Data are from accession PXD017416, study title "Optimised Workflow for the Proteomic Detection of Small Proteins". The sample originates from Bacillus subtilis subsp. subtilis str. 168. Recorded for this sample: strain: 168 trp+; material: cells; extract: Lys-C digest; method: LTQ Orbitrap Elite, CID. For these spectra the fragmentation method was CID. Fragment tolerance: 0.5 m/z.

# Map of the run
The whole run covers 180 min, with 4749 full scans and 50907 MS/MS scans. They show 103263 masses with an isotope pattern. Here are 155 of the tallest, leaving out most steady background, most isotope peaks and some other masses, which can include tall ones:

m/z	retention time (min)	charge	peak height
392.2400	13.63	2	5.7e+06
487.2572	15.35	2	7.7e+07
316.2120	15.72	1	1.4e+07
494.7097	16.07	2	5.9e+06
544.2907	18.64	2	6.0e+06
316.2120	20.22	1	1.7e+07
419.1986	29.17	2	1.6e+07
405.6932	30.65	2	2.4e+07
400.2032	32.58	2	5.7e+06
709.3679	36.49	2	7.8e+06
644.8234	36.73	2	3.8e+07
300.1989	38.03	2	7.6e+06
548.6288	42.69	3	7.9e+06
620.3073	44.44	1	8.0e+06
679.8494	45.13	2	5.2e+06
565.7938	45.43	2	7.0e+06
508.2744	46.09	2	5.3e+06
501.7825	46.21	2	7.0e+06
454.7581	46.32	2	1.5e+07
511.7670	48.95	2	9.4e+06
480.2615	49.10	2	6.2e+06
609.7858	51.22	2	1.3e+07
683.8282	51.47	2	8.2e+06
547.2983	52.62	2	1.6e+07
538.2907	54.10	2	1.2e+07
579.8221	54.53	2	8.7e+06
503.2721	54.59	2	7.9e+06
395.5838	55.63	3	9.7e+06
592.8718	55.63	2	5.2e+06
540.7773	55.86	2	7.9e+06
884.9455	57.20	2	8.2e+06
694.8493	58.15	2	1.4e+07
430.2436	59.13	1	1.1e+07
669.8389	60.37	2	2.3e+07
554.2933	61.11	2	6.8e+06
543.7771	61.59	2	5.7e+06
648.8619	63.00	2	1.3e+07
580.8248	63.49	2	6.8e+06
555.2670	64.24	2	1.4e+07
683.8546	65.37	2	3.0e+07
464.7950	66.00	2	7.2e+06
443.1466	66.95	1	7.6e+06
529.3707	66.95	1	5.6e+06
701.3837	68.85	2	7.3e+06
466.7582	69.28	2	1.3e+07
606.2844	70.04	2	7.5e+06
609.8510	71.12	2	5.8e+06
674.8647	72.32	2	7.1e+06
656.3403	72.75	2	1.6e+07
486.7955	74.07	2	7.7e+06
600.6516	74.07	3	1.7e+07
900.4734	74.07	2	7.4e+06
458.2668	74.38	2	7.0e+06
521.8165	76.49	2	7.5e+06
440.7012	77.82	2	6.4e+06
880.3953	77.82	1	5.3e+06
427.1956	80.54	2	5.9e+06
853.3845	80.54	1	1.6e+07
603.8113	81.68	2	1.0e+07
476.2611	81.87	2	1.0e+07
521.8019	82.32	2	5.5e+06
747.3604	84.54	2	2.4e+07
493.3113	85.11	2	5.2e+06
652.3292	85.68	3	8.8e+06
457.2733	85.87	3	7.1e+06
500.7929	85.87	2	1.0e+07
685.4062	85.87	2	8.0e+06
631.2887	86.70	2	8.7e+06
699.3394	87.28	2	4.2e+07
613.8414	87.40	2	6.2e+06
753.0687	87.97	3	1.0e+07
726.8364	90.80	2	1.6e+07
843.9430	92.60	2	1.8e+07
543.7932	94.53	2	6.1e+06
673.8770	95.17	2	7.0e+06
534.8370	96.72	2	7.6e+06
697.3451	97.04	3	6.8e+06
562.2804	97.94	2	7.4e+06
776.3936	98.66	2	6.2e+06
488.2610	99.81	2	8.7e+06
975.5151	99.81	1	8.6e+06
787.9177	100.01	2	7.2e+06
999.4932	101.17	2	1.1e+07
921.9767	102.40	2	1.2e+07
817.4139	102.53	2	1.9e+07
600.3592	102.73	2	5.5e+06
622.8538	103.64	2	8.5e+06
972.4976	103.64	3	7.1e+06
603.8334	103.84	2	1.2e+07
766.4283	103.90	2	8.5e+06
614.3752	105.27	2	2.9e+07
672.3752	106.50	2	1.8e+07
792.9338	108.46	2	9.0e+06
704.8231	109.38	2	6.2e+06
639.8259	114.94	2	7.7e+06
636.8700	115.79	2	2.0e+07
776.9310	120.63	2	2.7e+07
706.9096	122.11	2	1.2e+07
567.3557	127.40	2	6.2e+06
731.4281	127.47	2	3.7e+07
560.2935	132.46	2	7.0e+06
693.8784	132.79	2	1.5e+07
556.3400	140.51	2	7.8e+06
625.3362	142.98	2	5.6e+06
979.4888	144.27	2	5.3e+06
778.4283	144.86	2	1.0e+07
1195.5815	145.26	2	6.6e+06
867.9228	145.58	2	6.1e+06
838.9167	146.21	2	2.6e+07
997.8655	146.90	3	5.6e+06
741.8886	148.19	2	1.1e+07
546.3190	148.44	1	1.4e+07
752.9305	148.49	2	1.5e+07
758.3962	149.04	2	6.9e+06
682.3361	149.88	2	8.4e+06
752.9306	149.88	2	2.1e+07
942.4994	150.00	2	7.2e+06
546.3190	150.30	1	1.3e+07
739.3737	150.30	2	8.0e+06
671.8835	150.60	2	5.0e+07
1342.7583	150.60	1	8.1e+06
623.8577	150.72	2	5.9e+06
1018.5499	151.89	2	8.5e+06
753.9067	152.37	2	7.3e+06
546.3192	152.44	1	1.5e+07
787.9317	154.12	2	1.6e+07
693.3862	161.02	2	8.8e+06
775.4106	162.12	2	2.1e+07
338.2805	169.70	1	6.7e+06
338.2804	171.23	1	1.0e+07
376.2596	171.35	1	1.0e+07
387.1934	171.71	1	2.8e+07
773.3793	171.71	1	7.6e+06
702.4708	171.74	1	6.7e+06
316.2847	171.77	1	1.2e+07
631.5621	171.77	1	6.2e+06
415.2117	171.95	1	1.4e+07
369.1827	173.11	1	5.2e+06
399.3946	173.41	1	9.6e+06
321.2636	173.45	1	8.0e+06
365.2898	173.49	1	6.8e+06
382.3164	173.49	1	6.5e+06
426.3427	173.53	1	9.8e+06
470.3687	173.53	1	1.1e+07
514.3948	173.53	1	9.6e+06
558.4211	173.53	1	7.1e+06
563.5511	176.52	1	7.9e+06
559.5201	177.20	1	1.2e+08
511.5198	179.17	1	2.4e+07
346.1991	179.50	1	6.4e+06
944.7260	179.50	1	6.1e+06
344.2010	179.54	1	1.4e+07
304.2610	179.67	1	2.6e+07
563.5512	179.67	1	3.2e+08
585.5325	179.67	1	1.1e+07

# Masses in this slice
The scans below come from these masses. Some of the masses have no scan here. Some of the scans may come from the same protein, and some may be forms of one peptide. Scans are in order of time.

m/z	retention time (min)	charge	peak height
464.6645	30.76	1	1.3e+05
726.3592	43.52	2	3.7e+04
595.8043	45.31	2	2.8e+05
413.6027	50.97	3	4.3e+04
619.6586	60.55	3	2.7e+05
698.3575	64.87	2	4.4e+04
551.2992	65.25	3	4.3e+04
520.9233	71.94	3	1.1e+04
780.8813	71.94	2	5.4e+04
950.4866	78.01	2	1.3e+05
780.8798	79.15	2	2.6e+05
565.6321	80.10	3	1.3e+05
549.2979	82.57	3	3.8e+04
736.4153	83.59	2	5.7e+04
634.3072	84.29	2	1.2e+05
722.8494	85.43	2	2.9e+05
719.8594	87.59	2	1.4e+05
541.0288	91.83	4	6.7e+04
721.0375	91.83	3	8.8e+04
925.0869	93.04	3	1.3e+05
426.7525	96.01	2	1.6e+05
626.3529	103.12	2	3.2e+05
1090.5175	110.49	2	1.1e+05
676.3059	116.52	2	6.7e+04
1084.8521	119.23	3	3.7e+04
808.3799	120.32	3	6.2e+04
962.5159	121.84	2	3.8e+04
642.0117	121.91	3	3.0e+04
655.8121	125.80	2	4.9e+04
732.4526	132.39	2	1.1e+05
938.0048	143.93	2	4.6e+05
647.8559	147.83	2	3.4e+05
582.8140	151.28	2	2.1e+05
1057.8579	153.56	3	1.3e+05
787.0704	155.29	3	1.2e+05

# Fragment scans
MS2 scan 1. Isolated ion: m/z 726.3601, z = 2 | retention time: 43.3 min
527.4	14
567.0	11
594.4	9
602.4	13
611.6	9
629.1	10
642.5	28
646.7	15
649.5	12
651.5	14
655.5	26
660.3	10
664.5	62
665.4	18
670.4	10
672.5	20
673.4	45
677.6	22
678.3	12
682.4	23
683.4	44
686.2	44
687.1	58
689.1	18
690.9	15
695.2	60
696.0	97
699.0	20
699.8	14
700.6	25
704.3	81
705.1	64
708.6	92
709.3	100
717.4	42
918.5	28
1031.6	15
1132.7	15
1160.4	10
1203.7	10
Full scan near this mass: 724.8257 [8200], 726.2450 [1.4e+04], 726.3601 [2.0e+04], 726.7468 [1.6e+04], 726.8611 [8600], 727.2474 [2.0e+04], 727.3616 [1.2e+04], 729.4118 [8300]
Ions assigned:
* 918.5 = y7
* 1031.6 = y8 +L
* 1132.7 = y9 +T
* 567.0 = y9++
* 1203.7 = y10 +A
* 602.4 = y10++
* 649.5 = b6
* 717.4 = precursor-H2O++
Match: TFATLDNNEK[Carbamyl]QK
Confidence in the match: very low, 20%
Alternative assignments: TFATLDNNEKQK[Carbamyl] (very low, 15%); something unlisted (medium, 65%)

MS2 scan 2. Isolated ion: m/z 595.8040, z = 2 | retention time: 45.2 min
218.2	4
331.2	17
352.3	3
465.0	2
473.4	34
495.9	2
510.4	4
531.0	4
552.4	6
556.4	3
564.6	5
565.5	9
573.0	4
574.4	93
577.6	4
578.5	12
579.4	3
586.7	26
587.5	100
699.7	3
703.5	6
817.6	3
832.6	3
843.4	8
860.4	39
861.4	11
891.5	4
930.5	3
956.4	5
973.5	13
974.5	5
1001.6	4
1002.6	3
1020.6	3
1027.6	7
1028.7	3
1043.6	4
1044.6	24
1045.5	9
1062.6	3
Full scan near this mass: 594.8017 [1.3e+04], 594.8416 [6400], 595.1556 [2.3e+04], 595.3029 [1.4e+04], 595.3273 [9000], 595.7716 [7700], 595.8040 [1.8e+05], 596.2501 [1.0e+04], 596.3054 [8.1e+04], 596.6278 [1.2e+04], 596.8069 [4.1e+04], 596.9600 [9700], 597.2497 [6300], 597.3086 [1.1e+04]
Ions assigned:
* 703.5 = y6
* 352.3 = y6++
* 832.6 = y7 +E
* 473.4 = y8++ +L
* 531.0 = y9++ +D
* 860.4 = b7
* 973.5 = b8 +L
* 1044.6 = b9 +A
* 1043.6 = y9-NH3
* 843.4 = b7-NH3
* 956.4 = b8-NH3
* 1027.6 = b9-NH3
* 331.2 = a3
* 586.7 = precursor-H2O++
* 861.4 = b7 isotope
* 974.5 = b8 isotope
* 1028.7 = b9-NH3 isotope
* 1045.5 = b9 isotope
Match: [Carbamyl]-SDLERTDLAK
Confidence in the match: fairly high, 85%
Alternative assignments: something unlisted (very low, 15%)

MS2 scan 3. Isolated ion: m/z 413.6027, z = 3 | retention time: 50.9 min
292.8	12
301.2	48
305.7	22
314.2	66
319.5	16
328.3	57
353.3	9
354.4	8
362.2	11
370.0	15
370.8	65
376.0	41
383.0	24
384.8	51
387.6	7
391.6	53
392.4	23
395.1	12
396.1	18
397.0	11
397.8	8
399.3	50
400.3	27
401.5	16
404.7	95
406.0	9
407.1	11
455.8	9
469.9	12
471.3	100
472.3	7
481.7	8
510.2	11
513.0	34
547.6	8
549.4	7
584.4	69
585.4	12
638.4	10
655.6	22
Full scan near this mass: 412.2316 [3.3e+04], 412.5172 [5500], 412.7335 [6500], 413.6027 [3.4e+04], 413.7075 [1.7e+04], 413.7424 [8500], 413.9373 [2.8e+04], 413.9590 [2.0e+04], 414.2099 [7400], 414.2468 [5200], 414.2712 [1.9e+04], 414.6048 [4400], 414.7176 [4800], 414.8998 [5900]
Ions assigned:
* 301.2 = y3 +PGK
* 400.3 = y4 +V
* 471.3 = y5 +A
* 584.4 = y6 +I
* 292.8 = y6++
* 513.0 = y9++ +RK[Carbamyl]I
* 655.6 = b5
* 328.3 = b5++
* 384.8 = b6++ +I
* 469.9 = b8++ +AV
* 353.3 = b3-H2O
* 472.3 = y5 isotope
* 585.4 = y6 isotope
Match: TIRK[Carbamyl]IIAVPGK
Confidence in the match: low, 60%
Alternative assignments: [Carbamyl]-TIRKIIAVPGK (very low, 20%); something unlisted (very low, 20%)

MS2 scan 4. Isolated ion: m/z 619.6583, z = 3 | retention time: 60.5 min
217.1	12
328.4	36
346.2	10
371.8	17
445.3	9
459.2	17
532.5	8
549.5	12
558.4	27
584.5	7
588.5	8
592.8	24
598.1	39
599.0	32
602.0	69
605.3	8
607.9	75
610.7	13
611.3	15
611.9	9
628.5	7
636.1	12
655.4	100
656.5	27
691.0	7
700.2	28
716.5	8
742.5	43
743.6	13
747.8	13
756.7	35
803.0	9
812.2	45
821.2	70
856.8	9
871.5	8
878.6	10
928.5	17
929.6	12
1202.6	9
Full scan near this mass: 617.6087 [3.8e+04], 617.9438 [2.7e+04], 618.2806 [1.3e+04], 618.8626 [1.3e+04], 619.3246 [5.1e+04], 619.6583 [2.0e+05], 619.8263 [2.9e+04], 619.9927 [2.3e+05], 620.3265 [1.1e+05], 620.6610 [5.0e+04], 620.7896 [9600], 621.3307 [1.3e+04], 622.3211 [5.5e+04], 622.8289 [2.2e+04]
Ions assigned:
* 445.3 = y4
* 558.4 = y5 +L
* 655.4 = y6 +P
* 328.4 = y6++
* 742.5 = y7 +S
* 371.8 = y7++
* 871.5 = y8 +E
* 928.5 = y9 +G
* 636.1 = y13++
* 700.2 = y14++ +K
* 756.7 = y15++ +I
* 821.2 = y16++ +E
* 878.6 = y17++ +D
* 217.1 = b2 +TD
* 346.2 = b3 +E
* 459.2 = b4 +I
* 1202.6 = b12
* 602.0 = b12++
* 691.0 = y14-H2O++
* 812.2 = y16-H2O++
* 549.5 = b11-H2O++
* 592.8 = b12-H2O++
* 656.5 = y6 isotope
* 743.6 = y7 isotope
Match: TDEIKPSGTGESPLANIK
Confidence in the match: high, 99%

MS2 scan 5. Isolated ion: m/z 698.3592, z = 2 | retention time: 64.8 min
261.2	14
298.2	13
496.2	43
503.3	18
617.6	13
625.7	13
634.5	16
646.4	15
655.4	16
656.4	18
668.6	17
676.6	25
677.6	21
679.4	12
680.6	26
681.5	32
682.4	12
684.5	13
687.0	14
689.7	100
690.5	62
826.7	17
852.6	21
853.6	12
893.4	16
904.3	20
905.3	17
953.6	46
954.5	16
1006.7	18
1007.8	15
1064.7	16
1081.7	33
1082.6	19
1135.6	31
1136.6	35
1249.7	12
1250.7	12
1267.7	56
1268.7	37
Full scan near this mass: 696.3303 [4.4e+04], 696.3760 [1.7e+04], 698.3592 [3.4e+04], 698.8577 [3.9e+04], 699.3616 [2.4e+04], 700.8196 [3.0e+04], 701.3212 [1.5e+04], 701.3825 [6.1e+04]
Ions assigned:
* 261.2 = y2 +NK
* 503.3 = y4 +LE
* 852.6 = y6 +YW
* 953.6 = y7 +T
* 1081.7 = y8 +Q
* 1267.7 = y9 +W
* 634.5 = y9++
* 893.4 = b6
* 1006.7 = b7 +L
* 1135.6 = b8 +E
* 1249.7 = b9 +N
* 1064.7 = y8-NH3
* 1250.7 = y9-NH3
* 298.2 = b2-NH3
* 679.4 = a5
* 625.7 = b9++ or y9-H2O++
* 689.7 = precursor-H2O++
* 853.6 = y6 isotope
* 954.5 = y7 isotope
* 1082.6 = y8 isotope
* 1268.7 = y9 isotope
Match: KWQTYWLENK
Confidence in the match: high, 99%

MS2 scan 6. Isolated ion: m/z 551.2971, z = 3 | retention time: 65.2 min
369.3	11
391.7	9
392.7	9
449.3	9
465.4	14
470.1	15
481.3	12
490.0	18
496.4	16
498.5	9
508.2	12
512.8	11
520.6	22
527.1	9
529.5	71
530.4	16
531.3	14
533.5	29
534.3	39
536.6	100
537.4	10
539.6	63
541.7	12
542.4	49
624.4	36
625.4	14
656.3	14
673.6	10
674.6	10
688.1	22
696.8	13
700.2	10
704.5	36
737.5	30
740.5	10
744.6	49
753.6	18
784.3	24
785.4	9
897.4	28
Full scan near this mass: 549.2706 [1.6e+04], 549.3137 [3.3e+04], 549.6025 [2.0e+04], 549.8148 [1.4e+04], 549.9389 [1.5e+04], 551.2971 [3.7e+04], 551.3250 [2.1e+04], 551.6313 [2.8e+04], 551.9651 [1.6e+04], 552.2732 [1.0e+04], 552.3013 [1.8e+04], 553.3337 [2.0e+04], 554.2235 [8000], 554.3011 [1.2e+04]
Ions assigned:
* 496.4 = y4
* 624.4 = y5 +Q
* 737.5 = y6 +L
* 369.3 = y6++
* 490.0 = y8++ +QL
* 704.5 = y12++
* 696.8 = b12++
* 656.3 = b6-H2O
* 744.6 = b13-H2O++
Match: EDSARDQLLQHVIK
Confidence in the match: high, 99%

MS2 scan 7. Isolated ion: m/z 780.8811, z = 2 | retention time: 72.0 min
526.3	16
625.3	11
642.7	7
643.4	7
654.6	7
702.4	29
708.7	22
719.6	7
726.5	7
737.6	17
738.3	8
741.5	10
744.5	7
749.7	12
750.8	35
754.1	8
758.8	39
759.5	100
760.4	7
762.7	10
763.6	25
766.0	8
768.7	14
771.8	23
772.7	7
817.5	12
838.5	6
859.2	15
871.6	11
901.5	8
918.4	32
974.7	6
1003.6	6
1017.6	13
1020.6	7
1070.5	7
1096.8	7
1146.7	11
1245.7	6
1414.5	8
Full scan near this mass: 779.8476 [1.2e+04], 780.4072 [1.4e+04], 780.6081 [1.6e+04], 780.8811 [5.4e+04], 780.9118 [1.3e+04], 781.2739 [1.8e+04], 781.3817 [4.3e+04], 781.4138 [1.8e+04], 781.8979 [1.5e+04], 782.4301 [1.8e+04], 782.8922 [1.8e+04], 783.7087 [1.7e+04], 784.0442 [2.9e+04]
Ions assigned:
* 702.4 = y6
* 817.5 = y7 +D
* 918.4 = y8 +T
* 1017.6 = y9 +V
* 1146.7 = y10 +E
* 1245.7 = y11 +V
* 643.4 = b5
* 744.5 = b6 +T
* 859.2 = b7 +D
* 901.5 = y8-NH3
* 526.3 = b4-H2O
* 625.3 = b5-H2O
* 726.5 = b6-H2O
* 771.8 = precursor-H2O++
Match: EWVEVTDPETGK[Carbamyl]K
Confidence in the match: fairly high, 85%
Alternative assignments: something unlisted (very low, 15%)

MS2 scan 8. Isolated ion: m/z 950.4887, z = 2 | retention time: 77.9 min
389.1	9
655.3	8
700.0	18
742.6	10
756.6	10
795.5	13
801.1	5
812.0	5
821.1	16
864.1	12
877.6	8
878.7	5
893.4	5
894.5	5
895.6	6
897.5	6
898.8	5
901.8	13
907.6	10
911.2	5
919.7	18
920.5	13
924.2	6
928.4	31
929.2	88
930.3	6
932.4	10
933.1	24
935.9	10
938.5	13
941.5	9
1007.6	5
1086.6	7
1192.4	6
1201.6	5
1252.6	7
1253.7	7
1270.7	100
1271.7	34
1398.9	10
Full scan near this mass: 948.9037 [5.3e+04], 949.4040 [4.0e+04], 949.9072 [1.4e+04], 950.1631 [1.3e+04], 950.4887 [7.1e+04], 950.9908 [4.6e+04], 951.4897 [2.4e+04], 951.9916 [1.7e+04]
Compared with scan 4, this peptide measures about 43.01 Da heavier. Shared peaks include scan 4's y6, y7, y9, y14++ and y15++. Moved by the same mass: that scan's b3 to 389.1.
Ions assigned:
* 655.3 = y6
* 742.6 = y7 +S
* 928.4 = y9 +GE
* 1086.6 = y11 +GT
* 1270.7 = y13 +PS
* 1398.9 = y14 +K
* 700.0 = y14++
* 756.6 = y15++ +I
* 389.1 = b3 +[Carbamyl]-TDE
* 877.6 = b17++
* 1252.6 = y13-H2O
* 821.1 = y16++ or b16++
* 941.5 = precursor-H2O++
* 1271.7 = y13 isotope
Match: [Carbamyl]-TDEIKPSGTGESPLANIK
Confidence in the match: fairly high, 85%
Alternative assignments: something unlisted (very low, 15%)

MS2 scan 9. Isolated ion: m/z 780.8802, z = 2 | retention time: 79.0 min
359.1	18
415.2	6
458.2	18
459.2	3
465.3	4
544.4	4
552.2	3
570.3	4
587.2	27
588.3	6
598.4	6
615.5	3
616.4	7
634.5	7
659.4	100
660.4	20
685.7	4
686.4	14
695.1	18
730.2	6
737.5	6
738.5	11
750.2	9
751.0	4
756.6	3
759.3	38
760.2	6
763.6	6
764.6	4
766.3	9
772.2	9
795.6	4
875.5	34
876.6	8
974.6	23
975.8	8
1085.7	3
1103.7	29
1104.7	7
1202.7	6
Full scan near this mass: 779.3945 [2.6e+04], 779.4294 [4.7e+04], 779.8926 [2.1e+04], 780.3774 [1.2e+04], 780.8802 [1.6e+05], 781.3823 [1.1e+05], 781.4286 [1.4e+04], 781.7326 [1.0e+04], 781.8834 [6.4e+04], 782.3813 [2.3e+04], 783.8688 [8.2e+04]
Ions assigned:
* 659.4 = y6
* 875.5 = y8 +TD
* 974.6 = y9 +V
* 1103.7 = y10 +E
* 1202.7 = y11 +V
* 695.1 = y12++ +W
* 359.1 = b2 +[Carbamyl]-EW
* 458.2 = b3 +V
* 587.2 = b4 +E
* 686.4 = b5 +V
* 415.2 = y4-H2O
* 544.4 = y5-H2O
* 756.6 = y7-H2O
* 1085.7 = y10-H2O
* 759.3 = a6
* 772.2 = precursor-H2O++
* 459.2 = b3 isotope
* 588.3 = b4 isotope
* 660.4 = y6 isotope
* 876.6 = y8 isotope
* 975.8 = y9 isotope
* 1104.7 = y10 isotope
Match: [Carbamyl]-EWVEVTDPETGKK
Confidence in the match: fairly high, 90%

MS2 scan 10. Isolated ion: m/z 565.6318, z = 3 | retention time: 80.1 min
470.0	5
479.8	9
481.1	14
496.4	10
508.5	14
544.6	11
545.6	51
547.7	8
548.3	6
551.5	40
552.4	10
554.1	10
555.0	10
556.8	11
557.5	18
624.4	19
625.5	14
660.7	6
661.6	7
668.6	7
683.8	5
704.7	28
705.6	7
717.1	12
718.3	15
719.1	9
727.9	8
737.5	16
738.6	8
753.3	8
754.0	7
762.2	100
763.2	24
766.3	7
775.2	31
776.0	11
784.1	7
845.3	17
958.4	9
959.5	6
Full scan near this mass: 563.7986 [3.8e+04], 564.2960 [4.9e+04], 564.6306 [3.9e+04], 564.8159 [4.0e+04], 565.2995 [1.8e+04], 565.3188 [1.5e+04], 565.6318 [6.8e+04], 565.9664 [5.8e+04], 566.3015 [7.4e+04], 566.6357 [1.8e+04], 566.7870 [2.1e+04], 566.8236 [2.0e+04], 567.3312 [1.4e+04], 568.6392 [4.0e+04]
Relative to scan 6, this peptide measures about 43.00 Da heavier. Recurring here: scan 6's y4, y5, y6 and y12++. Moved by the same mass, divided by the ion's charge: that scan's b12++ to 718.3.
Ions assigned:
* 496.4 = y4
* 624.4 = y5 +Q
* 737.5 = y6 +L
* 704.7 = y12++
* 762.2 = y13++ +D
* 845.3 = b7
* 958.4 = b8 +L
* 479.8 = b8++
* 718.3 = b12++
* 775.2 = b13++ +I
* 738.6 = y6 isotope
* 959.5 = b8 isotope
Match: [Carbamyl]-EDSARDQLLQHVIK
Confidence in the match: fairly high, 90%

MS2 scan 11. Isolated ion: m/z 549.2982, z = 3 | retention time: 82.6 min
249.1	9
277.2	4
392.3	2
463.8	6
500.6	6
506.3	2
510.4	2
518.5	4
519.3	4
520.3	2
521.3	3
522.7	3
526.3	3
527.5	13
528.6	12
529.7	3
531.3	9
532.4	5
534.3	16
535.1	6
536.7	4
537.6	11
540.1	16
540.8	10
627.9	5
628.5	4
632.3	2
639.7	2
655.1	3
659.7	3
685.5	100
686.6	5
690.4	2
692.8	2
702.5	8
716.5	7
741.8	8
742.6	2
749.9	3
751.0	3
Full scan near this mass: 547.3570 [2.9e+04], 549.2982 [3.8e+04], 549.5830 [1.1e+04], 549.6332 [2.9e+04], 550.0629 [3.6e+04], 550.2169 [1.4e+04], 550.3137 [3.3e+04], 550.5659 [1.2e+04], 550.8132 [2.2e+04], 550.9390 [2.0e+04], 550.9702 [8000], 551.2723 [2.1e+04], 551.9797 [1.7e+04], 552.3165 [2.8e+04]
Ions assigned:
* 627.9 = y11++
* 685.5 = y12++ +D
* 277.2 = b2 +YI
* 521.3 = b4 +DE
* 249.1 = a2
Match: YIDERIGLEALPEK
Confidence in the match: fairly high, 90%

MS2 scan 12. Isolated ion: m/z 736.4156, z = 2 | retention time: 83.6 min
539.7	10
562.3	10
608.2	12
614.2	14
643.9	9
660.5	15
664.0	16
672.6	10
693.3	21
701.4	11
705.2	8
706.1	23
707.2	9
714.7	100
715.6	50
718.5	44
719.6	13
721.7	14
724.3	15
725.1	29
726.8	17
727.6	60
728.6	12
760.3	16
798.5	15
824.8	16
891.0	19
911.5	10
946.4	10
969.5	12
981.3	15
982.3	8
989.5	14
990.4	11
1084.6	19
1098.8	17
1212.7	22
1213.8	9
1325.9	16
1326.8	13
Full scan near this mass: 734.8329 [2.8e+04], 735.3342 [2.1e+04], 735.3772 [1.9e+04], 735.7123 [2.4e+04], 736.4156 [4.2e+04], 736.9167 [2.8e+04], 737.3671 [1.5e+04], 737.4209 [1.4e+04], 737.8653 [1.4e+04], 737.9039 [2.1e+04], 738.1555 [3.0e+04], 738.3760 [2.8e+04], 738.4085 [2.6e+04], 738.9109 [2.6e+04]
Ions assigned:
* 608.2 = y11++
* 969.5 = b9
* 1098.8 = b10 +E
* 1212.7 = b11 +N
* 1325.9 = b12 +I
* 727.6 = precursor-H2O++
* 1213.8 = b11 isotope
* 1326.8 = b12 isotope
Match: [Carbamyl]-TIGASLRQVENIK
Confidence in the match: fairly high, 85%
Alternative assignments: something unlisted (very low, 15%)

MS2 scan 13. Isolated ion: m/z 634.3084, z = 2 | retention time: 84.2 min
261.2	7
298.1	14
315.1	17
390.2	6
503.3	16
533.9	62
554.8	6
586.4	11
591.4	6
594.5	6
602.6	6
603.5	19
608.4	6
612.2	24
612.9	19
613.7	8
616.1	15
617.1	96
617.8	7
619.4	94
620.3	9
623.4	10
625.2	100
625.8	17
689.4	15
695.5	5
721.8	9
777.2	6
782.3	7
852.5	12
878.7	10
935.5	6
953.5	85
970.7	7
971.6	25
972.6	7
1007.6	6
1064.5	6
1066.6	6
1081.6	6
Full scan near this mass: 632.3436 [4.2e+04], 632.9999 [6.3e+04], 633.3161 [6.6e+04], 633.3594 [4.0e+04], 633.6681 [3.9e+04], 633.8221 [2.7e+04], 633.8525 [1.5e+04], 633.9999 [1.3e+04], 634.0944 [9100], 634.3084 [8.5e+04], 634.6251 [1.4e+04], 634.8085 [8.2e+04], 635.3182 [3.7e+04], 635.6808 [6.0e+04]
Relative to scan 5, the neutral mass is about 128.10 Da lighter. Shared peaks include scan 5's y2, y4, y6, y7 and y8. Moved by the same mass: scan 5's b8 to 1007.6 (b7 here).
Ions assigned:
* 261.2 = y2 +NK
* 390.2 = y3 +E
* 503.3 = y4 +L
* 689.4 = y5 +W
* 852.5 = y6 +Y
* 953.5 = y7 +T
* 1081.6 = y8 +Q
* 315.1 = b2 +WQ
* 1007.6 = b7
* 935.5 = y7-H2O
* 1064.5 = y8-NH3
* 298.1 = b2-NH3
* 625.2 = precursor-H2O++
Match: WQTYWLENK
Confidence in the match: high, 99%

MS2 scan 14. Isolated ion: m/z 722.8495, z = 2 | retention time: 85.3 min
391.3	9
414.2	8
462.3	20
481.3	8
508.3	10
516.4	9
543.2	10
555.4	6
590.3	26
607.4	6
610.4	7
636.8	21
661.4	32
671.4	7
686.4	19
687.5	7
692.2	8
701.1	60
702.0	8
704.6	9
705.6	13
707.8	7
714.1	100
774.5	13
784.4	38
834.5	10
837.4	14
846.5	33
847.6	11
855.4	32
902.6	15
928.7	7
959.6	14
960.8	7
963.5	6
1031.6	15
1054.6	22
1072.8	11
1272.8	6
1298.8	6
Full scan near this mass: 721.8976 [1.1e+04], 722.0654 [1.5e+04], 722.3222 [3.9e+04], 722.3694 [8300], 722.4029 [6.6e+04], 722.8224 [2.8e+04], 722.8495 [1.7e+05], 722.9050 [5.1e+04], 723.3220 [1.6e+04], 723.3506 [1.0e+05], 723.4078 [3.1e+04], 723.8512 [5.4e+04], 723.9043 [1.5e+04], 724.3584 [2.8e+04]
Ions assigned:
* 391.3 = y3 +DEK
* 462.3 = y4 +A
* 590.3 = y5 +Q
* 661.4 = y6 +A
* 774.5 = y7 +L
* 902.6 = y8 +Q
* 1031.6 = y9 +E
* 516.4 = y9++
* 1272.8 = y11 +QL
* 636.8 = y11++
* 414.2 = b3 +[Carbamyl]-EQL
* 543.2 = b4 +E
* 671.4 = b5 +Q
* 784.4 = b6 +L
* 855.4 = b7 +A
* 1054.6 = b9 +QA
* 1298.8 = b11 +DE
* 837.4 = b7-H2O
* 714.1 = precursor-H2O++
Match: [Carbamyl]-EQLEQLAQADEK
Confidence in the match: fairly high, 90%

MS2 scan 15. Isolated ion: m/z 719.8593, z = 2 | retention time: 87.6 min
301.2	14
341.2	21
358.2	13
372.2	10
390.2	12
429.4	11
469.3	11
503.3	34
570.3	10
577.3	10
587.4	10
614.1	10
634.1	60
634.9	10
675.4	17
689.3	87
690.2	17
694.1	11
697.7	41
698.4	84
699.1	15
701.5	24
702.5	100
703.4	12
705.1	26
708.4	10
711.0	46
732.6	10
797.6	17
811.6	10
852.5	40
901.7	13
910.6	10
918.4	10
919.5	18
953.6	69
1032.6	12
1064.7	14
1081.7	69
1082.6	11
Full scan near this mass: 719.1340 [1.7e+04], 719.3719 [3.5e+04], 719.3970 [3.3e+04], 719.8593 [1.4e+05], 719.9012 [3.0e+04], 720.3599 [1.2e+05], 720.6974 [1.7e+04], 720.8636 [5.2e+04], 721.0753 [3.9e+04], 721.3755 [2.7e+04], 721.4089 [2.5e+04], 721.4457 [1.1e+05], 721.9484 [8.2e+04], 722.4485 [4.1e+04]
Relative to scan 5, the neutral mass is about 43.00 Da heavier. Shared peaks include that scan's y4, y6, y7 and y8.
Ions assigned:
* 390.2 = y3 +ENK
* 503.3 = y4 +L
* 689.3 = y5 +W
* 852.5 = y6 +Y
* 953.6 = y7 +T
* 1081.7 = y8 +Q
* 358.2 = b2 +K[Carbamyl]W
* 587.4 = b4 +QT
* 372.2 = y3-H2O
* 341.2 = b2-NH3
* 469.3 = b3-NH3
* 570.3 = b4-NH3
* 918.4 = b6-H2O
* 919.5 = b6-NH3
* 1032.6 = b7-NH3
* 711.0 = precursor-H2O++
* 690.2 = y5 isotope
* 1082.6 = y8 isotope
Match: K[Carbamyl]WQTYWLENK
Confidence in the match: low, 55%
Alternative assignments: [Carbamyl]-KWQTYWLENK (very low, 35%)

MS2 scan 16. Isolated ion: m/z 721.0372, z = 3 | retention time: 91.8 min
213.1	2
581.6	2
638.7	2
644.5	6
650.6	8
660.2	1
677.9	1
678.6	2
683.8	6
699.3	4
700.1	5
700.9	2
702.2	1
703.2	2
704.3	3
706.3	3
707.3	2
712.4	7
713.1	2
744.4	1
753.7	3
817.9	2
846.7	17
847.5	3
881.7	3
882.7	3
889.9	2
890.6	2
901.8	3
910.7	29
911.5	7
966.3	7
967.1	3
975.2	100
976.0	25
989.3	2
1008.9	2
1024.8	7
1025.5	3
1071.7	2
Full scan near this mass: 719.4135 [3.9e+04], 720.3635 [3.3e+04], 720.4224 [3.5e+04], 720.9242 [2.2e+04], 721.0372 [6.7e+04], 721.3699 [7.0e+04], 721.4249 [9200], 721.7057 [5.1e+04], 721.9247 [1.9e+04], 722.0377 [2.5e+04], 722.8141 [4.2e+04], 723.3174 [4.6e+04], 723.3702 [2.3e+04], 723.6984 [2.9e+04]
Ions assigned:
* 753.7 = y12++
* 846.7 = y14++ +GE
* 910.7 = y16++ +GA
* 975.2 = y17++ +E
* 1024.8 = y18++ +V
Match: IVEGAGETLERVYHETVMK
Confidence in the match: high, 99%

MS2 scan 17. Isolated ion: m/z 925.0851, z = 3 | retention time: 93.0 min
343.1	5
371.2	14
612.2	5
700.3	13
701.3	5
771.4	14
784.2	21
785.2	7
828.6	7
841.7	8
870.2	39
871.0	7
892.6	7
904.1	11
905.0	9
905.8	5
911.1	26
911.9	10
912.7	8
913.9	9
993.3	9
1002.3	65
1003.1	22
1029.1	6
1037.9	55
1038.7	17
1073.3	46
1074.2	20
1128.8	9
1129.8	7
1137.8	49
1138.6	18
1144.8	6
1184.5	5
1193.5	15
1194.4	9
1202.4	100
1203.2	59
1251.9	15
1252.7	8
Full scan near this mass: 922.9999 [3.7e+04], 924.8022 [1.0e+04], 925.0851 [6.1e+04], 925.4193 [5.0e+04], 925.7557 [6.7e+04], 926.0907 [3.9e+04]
Ions assigned:
* 828.6 = y7
* 1144.8 = y10 +NSD
* 784.2 = y14++
* 841.7 = y15++ +D
* 870.2 = y16++ +G
* 1002.3 = y18++ +YT
* 1073.3 = y20++ +AA
* 1137.8 = y21++ +E
* 1202.4 = y22++ +E
* 1251.9 = y23++ +V
* 371.2 = b4
* 700.3 = b7 +EEA
* 771.4 = b8 +A
* 612.2 = b6-NH3
* 343.1 = a4
* 1037.9 = y19++ or b20-H2O++
* 701.3 = b7 isotope
Match: [Carbamyl]-GGNVEEAAYTGDGEHVNSDFLNGLHK
Confidence in the match: low, 40%
Alternative assignments: something unlisted (low, 60%)

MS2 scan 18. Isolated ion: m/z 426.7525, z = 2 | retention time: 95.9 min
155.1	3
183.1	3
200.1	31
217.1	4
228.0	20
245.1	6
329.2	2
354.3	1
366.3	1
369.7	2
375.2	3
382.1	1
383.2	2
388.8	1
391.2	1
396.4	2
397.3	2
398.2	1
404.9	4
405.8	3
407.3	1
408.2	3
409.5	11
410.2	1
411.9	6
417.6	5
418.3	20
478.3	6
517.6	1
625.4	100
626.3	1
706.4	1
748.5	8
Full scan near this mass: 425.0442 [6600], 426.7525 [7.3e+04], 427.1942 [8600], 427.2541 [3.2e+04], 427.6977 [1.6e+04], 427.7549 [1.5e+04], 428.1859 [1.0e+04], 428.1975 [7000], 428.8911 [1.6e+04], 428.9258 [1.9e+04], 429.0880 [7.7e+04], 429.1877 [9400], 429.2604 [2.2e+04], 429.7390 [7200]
Ions assigned:
* 478.3 = y4
* 625.4 = y5 +F
* 369.7 = y6++ +I
* 228.0 = b2 +NI
* 375.2 = b3 +F
* 706.4 = b6 +AFI
* 200.1 = a2
* 626.3 = y5 isotope
Match: NIFAFIK
Confidence in the match: high, 99%

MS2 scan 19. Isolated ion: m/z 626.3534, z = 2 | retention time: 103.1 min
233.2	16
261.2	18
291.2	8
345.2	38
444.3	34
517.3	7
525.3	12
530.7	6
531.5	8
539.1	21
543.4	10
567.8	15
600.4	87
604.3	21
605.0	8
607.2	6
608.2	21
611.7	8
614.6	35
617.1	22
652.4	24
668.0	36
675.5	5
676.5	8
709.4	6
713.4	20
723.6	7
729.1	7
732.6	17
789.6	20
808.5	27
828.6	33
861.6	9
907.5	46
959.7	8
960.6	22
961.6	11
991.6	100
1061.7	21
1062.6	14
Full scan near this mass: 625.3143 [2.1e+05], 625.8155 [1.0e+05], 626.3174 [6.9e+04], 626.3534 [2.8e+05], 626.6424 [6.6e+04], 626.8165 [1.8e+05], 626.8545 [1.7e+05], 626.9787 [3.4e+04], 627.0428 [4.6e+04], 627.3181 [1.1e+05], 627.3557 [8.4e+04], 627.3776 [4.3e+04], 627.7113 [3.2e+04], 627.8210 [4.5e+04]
Ions assigned:
* 345.2 = y3 +PTK
* 444.3 = y4 +V
* 543.4 = y5 +V
* 600.4 = y6 +G
* 713.4 = y7 +I
* 828.6 = y8 +D
* 991.6 = y9 +Y
* 261.2 = b2 +FL
* 652.4 = b5 +YDI
* 709.4 = b6 +G
* 808.5 = b7 +V
* 907.5 = b8 +V
* 233.2 = a2
Match: FLYDIGVVPTK
Confidence in the match: high, 99%

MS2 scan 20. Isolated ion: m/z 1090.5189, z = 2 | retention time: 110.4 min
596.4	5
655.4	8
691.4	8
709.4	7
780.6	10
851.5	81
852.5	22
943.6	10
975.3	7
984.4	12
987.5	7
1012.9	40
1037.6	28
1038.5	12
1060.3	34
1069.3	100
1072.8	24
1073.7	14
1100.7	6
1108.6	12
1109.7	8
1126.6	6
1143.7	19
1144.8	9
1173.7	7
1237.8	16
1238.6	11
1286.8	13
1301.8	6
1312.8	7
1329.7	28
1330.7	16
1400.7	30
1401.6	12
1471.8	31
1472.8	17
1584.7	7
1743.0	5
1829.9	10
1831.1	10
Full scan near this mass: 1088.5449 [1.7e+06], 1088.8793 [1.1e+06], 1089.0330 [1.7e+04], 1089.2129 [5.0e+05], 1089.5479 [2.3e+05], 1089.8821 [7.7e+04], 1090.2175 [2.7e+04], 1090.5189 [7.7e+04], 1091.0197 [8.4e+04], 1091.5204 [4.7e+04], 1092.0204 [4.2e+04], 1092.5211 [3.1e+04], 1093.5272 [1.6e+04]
Ions assigned:
* 655.4 = y5
* 851.5 = y7 +PV
* 1037.6 = y8 +W
* 1108.6 = y9 +A
* 1237.8 = y10 +E
* 1400.7 = y11 +Y
* 1471.8 = y12 +A
* 1584.7 = y13 +I
* 1743.0 = y15 +GT
* 1829.9 = y16 +S
* 984.4 = y17++ +H
* 1012.9 = y18++ +G
* 596.4 = b6
* 709.4 = b7 +I
* 780.6 = b8 +A
* 943.6 = b9 +Y
* 1072.8 = b10 +E
* 1143.7 = b11 +A
* 1329.7 = b12 +W
* 975.3 = y17-H2O++
* 691.4 = b7-H2O
* 1126.6 = b11-NH3
* 1312.8 = b12-NH3
* 1301.8 = a12
* 852.5 = y7 isotope
* 1038.5 = y8 isotope
* 1073.7 = b10 isotope
* 1109.7 = y9 isotope
* 1144.8 = b11 isotope
* 1238.6 = y10 isotope
* 1330.7 = b12 isotope
* 1401.6 = y11 isotope
* 1472.8 = y12 isotope
* 1831.1 = y16 isotope
Match: [Carbamyl]-LGHSGTIAYEAWPVYDETK
Confidence in the match: fairly high, 85%
Alternative assignments: something unlisted (very low, 15%)

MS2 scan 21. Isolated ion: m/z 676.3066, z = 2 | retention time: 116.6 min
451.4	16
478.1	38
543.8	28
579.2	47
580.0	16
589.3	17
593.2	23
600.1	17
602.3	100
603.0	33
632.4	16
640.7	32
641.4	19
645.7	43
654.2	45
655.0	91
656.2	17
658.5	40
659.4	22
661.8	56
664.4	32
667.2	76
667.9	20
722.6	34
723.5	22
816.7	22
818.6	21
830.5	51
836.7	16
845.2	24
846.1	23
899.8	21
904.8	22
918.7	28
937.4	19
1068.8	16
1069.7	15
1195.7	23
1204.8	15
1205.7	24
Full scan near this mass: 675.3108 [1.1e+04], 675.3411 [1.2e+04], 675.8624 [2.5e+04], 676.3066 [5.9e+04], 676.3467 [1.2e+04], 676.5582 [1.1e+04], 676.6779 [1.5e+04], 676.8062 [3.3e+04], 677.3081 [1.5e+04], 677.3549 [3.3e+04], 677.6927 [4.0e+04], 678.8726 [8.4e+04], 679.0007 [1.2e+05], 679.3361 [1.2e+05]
Ions assigned:
* 830.5 = y6
* 1195.7 = y9 +SDY
* 1205.7 = b9
Match: [Carbamyl]-LSDYYEEYVK
Confidence in the match: very low, 30%
Alternative assignments: something unlisted (medium, 70%)

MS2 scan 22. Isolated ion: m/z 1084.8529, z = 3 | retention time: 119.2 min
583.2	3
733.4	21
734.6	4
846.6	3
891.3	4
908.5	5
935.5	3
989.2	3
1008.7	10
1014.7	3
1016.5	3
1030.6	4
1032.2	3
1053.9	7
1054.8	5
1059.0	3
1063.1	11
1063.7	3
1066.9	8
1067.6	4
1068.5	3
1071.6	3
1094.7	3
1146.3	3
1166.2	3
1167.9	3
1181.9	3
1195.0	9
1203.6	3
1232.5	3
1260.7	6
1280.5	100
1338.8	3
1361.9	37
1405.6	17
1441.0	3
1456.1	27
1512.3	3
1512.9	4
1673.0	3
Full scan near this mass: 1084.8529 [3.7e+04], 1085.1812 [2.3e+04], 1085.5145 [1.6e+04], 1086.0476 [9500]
Ions assigned:
* 733.4 = y6
* 846.6 = y7 +I
* 1280.5 = y21++
* 1361.9 = y22++ +Y
* 1405.6 = y23++ +S
* 1456.1 = y24++ +T
* 1512.3 = y25++ +I
* 1008.7 = y25+++
* 1203.6 = b20++
* 1067.6 = y18-H2O++
* 935.5 = b8-H2O
* 1030.6 = b17-H2O++
* 1195.0 = b20-NH3++ or b20-H2O++
Match: EVITSYPYFQENPSHVWEQAIPNDPYK at M+1
Confidence in the match: medium, 75%
Alternative assignments: EVITSYPYFQEN[Deamidated]PSHVWEQAIPNDPYK (very low, 5%); something unlisted (very low, 20%)

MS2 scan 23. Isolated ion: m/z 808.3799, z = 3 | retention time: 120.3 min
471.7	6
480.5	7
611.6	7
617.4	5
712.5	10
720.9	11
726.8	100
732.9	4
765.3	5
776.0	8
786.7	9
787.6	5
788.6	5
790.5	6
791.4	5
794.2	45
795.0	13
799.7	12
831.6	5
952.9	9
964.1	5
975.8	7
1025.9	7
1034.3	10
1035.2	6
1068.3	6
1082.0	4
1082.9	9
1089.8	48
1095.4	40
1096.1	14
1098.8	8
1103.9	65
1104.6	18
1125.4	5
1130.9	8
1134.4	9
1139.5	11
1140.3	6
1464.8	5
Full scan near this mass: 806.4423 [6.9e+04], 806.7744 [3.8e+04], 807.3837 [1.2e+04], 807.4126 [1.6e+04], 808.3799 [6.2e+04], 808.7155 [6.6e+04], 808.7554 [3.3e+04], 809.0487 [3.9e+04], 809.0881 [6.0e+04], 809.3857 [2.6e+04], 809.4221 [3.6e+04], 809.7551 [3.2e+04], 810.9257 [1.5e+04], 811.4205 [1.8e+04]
Ions assigned:
* 617.4 = y5
* 831.6 = y7 +DV
* 480.5 = y8++ +Q
* 611.6 = y10++ +FD
* 952.9 = y15++
* 1034.3 = y16++ +Y
* 1098.8 = y17++ +E
* 1134.4 = y18++ +A
* 1464.8 = b11
* 1103.9 = b17++
* 1089.8 = y17-H2O++
* 726.8 = y17-H2O+++
Match: [Carbamyl]-LAEYFSRYEFDQDVQRDAK
Confidence in the match: fairly high, 85%
Alternative assignments: something unlisted (very low, 15%)

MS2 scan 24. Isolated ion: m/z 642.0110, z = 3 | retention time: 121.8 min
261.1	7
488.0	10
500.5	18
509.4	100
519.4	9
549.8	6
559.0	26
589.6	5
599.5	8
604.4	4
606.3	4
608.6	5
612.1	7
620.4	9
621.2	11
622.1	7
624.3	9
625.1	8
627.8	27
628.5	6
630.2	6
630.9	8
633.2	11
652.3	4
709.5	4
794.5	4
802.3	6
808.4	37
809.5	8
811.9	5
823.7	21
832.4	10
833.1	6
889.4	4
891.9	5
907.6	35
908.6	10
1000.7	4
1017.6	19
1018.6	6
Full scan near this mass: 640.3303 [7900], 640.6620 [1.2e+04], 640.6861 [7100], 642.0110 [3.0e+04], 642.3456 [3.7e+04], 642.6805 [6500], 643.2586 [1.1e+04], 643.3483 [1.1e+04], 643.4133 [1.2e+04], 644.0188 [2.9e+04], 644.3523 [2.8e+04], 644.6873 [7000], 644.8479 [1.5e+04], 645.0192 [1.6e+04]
Ions assigned:
* 519.4 = y4
* 1017.6 = y8
* 509.4 = y8++
* 559.0 = y9++ +V
* 608.6 = y10++ +V
* 832.4 = y14++
* 261.1 = b2 +FL
* 652.3 = b5 +YDI
* 709.5 = b6 +G
* 808.4 = b7 +V
* 907.6 = b8 +V
* 500.5 = y8-H2O++
* 599.5 = y10-H2O++
* 823.7 = y14-H2O++
* 809.5 = b7 isotope
* 908.6 = b8 isotope
* 1018.6 = y8 isotope
Match: FLYDIGVVPTK[Carbamyl]EPFQK
Confidence in the match: low, 40%
Alternative assignments: something unlisted (low, 60%)

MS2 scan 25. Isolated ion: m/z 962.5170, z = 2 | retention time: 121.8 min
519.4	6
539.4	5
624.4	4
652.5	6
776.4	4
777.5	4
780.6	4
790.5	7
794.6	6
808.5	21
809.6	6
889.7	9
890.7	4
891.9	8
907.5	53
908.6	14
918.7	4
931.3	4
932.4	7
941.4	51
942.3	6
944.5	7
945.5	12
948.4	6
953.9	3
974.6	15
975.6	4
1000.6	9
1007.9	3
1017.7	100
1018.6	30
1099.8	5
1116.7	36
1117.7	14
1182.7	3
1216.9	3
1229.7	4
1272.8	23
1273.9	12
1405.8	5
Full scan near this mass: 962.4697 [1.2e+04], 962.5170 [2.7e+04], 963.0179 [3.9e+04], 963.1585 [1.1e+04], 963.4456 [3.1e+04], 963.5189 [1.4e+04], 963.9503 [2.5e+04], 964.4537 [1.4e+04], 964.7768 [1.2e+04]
Ions assigned:
* 519.4 = y4
* 1017.7 = y8
* 1116.7 = y9 +V
* 1272.8 = y11 +GV
* 539.4 = b4
* 652.5 = b5 +I
* 808.5 = b7 +GV
* 907.5 = b8 +V
* 1405.8 = b12
* 1000.6 = y8-NH3
* 1099.8 = y9-NH3
* 790.5 = b7-H2O
* 624.4 = a5
* 780.6 = a7
* 809.6 = b7 isotope
* 908.6 = b8 isotope
* 1018.6 = y8 isotope
* 1117.7 = y9 isotope
* 1273.9 = y11 isotope
Match: FLYDIGVVPTK[Carbamyl]EPFQK
Confidence in the match: very low, 35%
Alternative assignments: something unlisted (medium, 65%)

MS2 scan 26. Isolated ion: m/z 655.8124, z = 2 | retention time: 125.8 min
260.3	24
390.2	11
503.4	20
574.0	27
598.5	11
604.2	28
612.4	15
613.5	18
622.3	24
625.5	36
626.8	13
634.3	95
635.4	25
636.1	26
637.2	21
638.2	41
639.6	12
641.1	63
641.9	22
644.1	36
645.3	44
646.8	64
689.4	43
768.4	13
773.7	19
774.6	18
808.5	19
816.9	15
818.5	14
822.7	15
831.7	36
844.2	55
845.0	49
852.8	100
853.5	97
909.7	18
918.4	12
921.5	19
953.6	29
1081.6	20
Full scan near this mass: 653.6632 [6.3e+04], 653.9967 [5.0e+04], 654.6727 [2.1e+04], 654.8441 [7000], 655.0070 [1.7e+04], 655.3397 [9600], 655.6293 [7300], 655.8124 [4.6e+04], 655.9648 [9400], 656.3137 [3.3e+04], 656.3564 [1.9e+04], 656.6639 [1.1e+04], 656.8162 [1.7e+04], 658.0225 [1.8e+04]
Relative to scan 13, this peptide measures about 43.01 Da heavier. The peaks in common include scan 13's y3, y4, y5, y7 and y8.
Ions assigned:
* 390.2 = y3 +ENK
* 503.4 = y4 +L
* 689.4 = y5 +W
* 953.6 = y7 +TY
* 1081.6 = y8 +Q
* 622.3 = b4
* 808.5 = b5 +W
* 921.5 = b6 +L
* 646.8 = precursor-H2O++
Match: [Carbamyl]-WQTYWLENK
Confidence in the match: fairly high, 90%

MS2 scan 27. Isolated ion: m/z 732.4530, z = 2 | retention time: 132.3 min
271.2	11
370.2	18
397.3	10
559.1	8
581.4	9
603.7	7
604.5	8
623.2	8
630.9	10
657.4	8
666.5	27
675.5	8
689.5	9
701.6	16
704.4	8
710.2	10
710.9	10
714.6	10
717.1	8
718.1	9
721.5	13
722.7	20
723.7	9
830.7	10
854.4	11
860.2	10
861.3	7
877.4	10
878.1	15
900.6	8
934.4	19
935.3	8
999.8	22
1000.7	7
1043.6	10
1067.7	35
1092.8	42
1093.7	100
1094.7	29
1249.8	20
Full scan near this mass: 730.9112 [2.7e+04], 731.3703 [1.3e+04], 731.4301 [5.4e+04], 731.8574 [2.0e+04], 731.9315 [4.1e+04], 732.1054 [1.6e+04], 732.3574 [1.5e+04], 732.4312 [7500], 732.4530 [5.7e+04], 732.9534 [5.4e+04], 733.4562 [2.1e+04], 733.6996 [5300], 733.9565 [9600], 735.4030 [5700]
Ions assigned:
* 1067.7 = y10
* 397.3 = b4
* 722.7 = b7 +PGK[Carbamyl]
* 934.4 = b9 +LV
* 581.4 = b11++ +NI
* 630.9 = b12++ +V
* 666.5 = b13++ +A
* 704.4 = b7-H2O
* 657.4 = b13-H2O++
* 935.3 = b9 isotope
Match: IIAVPGK[Carbamyl]LVNIVAN
Confidence in the match: medium, 75%
Alternative assignments: something unlisted (very low, 25%)

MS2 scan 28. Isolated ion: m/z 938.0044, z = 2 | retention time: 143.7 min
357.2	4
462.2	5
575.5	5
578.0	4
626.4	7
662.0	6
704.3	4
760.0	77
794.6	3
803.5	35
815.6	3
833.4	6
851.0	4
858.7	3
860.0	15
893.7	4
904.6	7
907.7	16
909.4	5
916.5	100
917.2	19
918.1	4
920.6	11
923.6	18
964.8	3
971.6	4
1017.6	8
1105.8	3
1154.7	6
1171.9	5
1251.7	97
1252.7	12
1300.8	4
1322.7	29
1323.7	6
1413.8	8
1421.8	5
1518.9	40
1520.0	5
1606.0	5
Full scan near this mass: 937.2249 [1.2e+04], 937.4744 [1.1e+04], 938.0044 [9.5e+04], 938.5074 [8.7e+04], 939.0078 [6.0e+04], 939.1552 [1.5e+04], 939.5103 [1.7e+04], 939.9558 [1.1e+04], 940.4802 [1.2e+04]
Ions assigned:
* 462.2 = y3 +WEK
* 575.5 = y4 +L
* 704.3 = y5 +E
* 833.4 = y6 +E
* 904.6 = y7 +A
* 1017.6 = y8 +L
* 1154.7 = y9 +H
* 578.0 = y9++
* 1251.7 = y10 +P
* 626.4 = y10++
* 1322.7 = y11 +A
* 662.0 = y11++
* 1421.8 = y12 +V
* 1518.9 = y13 +P
* 760.0 = y13++
* 803.5 = y14++ +S
* 860.0 = y15++ +L
* 357.2 = b3 +[Carbamyl]-LLS
* 858.7 = b8
* 971.6 = b9 +L
* 1171.9 = b11 +AE
* 1300.8 = b12 +E
* 1413.8 = b13 +L
* 794.6 = y14-H2O++
* 851.0 = y15-H2O++
* 1252.7 = y10 isotope
* 1323.7 = y11 isotope
* 1520.0 = y13 isotope
Match: [Carbamyl]-LLSPVAPHLAEELWEK
Confidence in the match: fairly high, 85%
Alternative assignments: something unlisted (very low, 15%)

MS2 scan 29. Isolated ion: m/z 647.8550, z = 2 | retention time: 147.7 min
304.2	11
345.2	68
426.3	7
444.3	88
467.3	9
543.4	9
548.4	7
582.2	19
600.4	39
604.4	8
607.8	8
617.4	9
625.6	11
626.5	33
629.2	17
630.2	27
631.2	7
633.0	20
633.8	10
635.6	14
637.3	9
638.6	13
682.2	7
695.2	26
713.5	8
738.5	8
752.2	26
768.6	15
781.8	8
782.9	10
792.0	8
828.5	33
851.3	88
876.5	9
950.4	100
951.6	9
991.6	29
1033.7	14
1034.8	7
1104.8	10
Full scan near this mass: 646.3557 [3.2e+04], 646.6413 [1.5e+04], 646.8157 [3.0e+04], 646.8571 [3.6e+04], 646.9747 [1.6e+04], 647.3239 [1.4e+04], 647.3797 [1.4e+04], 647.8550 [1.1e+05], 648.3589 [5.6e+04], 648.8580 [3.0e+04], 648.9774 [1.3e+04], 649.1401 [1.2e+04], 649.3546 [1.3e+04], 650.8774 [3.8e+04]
Compared with scan 19, the neutral mass is about 43.00 Da heavier. Recurring here: scan 19's y3, y4, y5, y6, y7, y8 and y9. Moved by the same mass: that scan's b2 to 304.2, b5 to 695.2, b6 to 752.2, b7 to 851.3, b8 to 950.4.
Ions assigned:
* 345.2 = y3 +PTK
* 444.3 = y4 +V
* 543.4 = y5 +V
* 600.4 = y6 +G
* 713.5 = y7 +I
* 828.5 = y8 +D
* 991.6 = y9 +Y
* 1104.8 = y10 +L
* 304.2 = b2 +[Carbamyl]-FL
* 467.3 = b3 +Y
* 582.2 = b4 +D
* 695.2 = b5 +I
* 752.2 = b6 +G
* 851.3 = b7 +V
* 950.4 = b8 +V
* 426.3 = y4-H2O
* 951.6 = b8 isotope
Match: [Carbamyl]-FLYDIGVVPTK
Confidence in the match: fairly high, 90%

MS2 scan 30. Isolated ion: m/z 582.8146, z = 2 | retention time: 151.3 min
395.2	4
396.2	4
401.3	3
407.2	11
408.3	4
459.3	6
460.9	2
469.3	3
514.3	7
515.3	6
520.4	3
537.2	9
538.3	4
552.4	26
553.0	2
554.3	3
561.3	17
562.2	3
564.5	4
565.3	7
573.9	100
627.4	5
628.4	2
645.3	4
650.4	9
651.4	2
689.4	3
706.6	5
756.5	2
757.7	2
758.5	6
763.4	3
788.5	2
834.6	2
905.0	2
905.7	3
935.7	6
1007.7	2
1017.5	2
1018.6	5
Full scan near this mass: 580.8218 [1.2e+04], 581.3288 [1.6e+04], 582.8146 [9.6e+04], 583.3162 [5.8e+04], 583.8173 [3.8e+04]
Ions assigned:
* 407.2 = y3 +FLK
* 520.4 = y4 +I
* 706.6 = y5 +W
* 935.7 = y7 +TQ
* 459.3 = b3 +[Carbamyl]-WTQ
* 645.3 = b4 +W
* 758.5 = b5 +I
* 905.7 = b6 +F
* 1018.6 = b7 +L
* 627.4 = b4-H2O
* 573.9 = precursor-H2O++
* 408.3 = y3 isotope
Match: [Carbamyl]-WTQWIFLK
Confidence in the match: fairly high, 90%

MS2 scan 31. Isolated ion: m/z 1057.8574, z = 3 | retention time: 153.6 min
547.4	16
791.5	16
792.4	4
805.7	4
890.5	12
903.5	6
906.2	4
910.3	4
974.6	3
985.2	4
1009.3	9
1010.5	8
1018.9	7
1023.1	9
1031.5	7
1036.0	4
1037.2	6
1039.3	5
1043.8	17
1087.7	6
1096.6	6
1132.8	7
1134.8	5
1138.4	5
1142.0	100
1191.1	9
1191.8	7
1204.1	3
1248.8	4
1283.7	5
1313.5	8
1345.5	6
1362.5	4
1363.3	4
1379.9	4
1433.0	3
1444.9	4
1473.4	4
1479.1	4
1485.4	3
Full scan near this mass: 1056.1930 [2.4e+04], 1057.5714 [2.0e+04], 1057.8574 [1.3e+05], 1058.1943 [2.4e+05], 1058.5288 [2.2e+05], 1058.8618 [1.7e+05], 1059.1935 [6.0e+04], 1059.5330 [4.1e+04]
Ions assigned:
* 903.5 = y8
* 974.6 = y9 +A
* 1087.7 = y10 +L
* 1043.8 = y19++
* 1142.0 = y21++ +PV
* 1191.1 = y22++ +V
* 1313.5 = y24++ +DE
* 547.4 = b5
* 791.5 = b7 +DE
* 890.5 = b8 +V
* 792.4 = b7 isotope
Match: [Carbamyl]-GLAYVDEVPVNWC[Carbamidomethyl]PALGTVLANEEVIDGK
Confidence in the match: low, 40%
Alternative assignments: something unlisted (low, 60%)

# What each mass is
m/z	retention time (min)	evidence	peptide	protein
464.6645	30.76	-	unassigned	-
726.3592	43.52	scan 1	TFATLDNNEK[Carbamyl]QK (only a guess)	leuS, if the peptide is right
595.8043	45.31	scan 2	[Carbamyl]-SDLERTDLAK	leuS
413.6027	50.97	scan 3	TIRK[Carbamyl]IIAVPGK (uncertain)	leuS, if the peptide is right
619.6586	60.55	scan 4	TDEIKPSGTGESPLANIK	leuS
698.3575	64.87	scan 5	KWQTYWLENK	leuS
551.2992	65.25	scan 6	EDSARDQLLQHVIK	rocB
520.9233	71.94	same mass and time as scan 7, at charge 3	EWVEVTDPETGK[Carbamyl]K	leuS
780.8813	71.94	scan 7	EWVEVTDPETGK[Carbamyl]K	leuS
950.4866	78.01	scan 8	[Carbamyl]-TDEIKPSGTGESPLANIK	leuS
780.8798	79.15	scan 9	[Carbamyl]-EWVEVTDPETGKK	leuS
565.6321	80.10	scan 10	[Carbamyl]-EDSARDQLLQHVIK	rocB
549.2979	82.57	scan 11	YIDERIGLEALPEK	whiA
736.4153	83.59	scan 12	[Carbamyl]-TIGASLRQVENIK	whiA
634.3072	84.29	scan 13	WQTYWLENK	leuS
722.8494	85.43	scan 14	[Carbamyl]-EQLEQLAQADEK	leuS
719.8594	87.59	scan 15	K[Carbamyl]WQTYWLENK (site uncertain)	leuS
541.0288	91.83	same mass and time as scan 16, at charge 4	IVEGAGETLERVYHETVMK	leuS
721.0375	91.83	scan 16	IVEGAGETLERVYHETVMK	leuS
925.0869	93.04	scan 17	[Carbamyl]-GGNVEEAAYTGDGEHVNSDFLNGLHK (only a guess)	leuS, if the peptide is right
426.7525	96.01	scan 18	NIFAFIK	rocB
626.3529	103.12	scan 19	FLYDIGVVPTK	leuS
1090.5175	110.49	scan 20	[Carbamyl]-LGHSGTIAYEAWPVYDETK	leuS
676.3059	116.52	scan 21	[Carbamyl]-LSDYYEEYVK (only a guess)	rocB, if the peptide is right
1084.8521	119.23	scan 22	EVITSYPYFQENPSHVWEQAIPNDPYK at M+1 (uncertain)	rocB
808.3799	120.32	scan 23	[Carbamyl]-LAEYFSRYEFDQDVQRDAK	rocB
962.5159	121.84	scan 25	FLYDIGVVPTK[Carbamyl]EPFQK (only a guess)	leuS, if the peptide is right
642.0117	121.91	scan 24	FLYDIGVVPTK[Carbamyl]EPFQK (only a guess)	leuS, if the peptide is right
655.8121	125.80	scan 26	[Carbamyl]-WQTYWLENK	leuS
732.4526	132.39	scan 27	IIAVPGK[Carbamyl]LVNIVAN (uncertain)	leuS, if the peptide is right
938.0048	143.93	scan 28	[Carbamyl]-LLSPVAPHLAEELWEK	leuS
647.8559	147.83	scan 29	[Carbamyl]-FLYDIGVVPTK	leuS
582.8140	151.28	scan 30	[Carbamyl]-WTQWIFLK	leuS
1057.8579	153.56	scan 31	[Carbamyl]-GLAYVDEVPVNWC[Carbamidomethyl]PALGTVLANEEVIDGK (only a guess)	leuS, if the peptide is right
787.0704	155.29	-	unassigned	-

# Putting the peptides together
- Scans 2, 4, 5, 7, 8, 9, 13, 14, 15, 16, 19, 20, 26, 28, 29 and 30: 11 peptides of Leucine--tRNA ligase (leuS, P36430). These scans cover residues 11-20, 134-141, 289-298, 452-482, 547-557, 645-663, 704-738 and 767-778 of its 804 residues. Scans 1, 3, 17, 24, 25, 27 and 31 may belong here too.
- Scans 6, 10, 18, 22 and 23: 4 peptides of Protein RocB (rocB, P39635). These scans cover residues 43-69, 72-78, 114-132 and 433-446 of its 566 residues. Scan 21 may belong here too.
- Scans 11 and 12: 2 peptides of Probable cell division protein WhiA (whiA, O06975). These scans cover residues 234-260 of its 316 residues.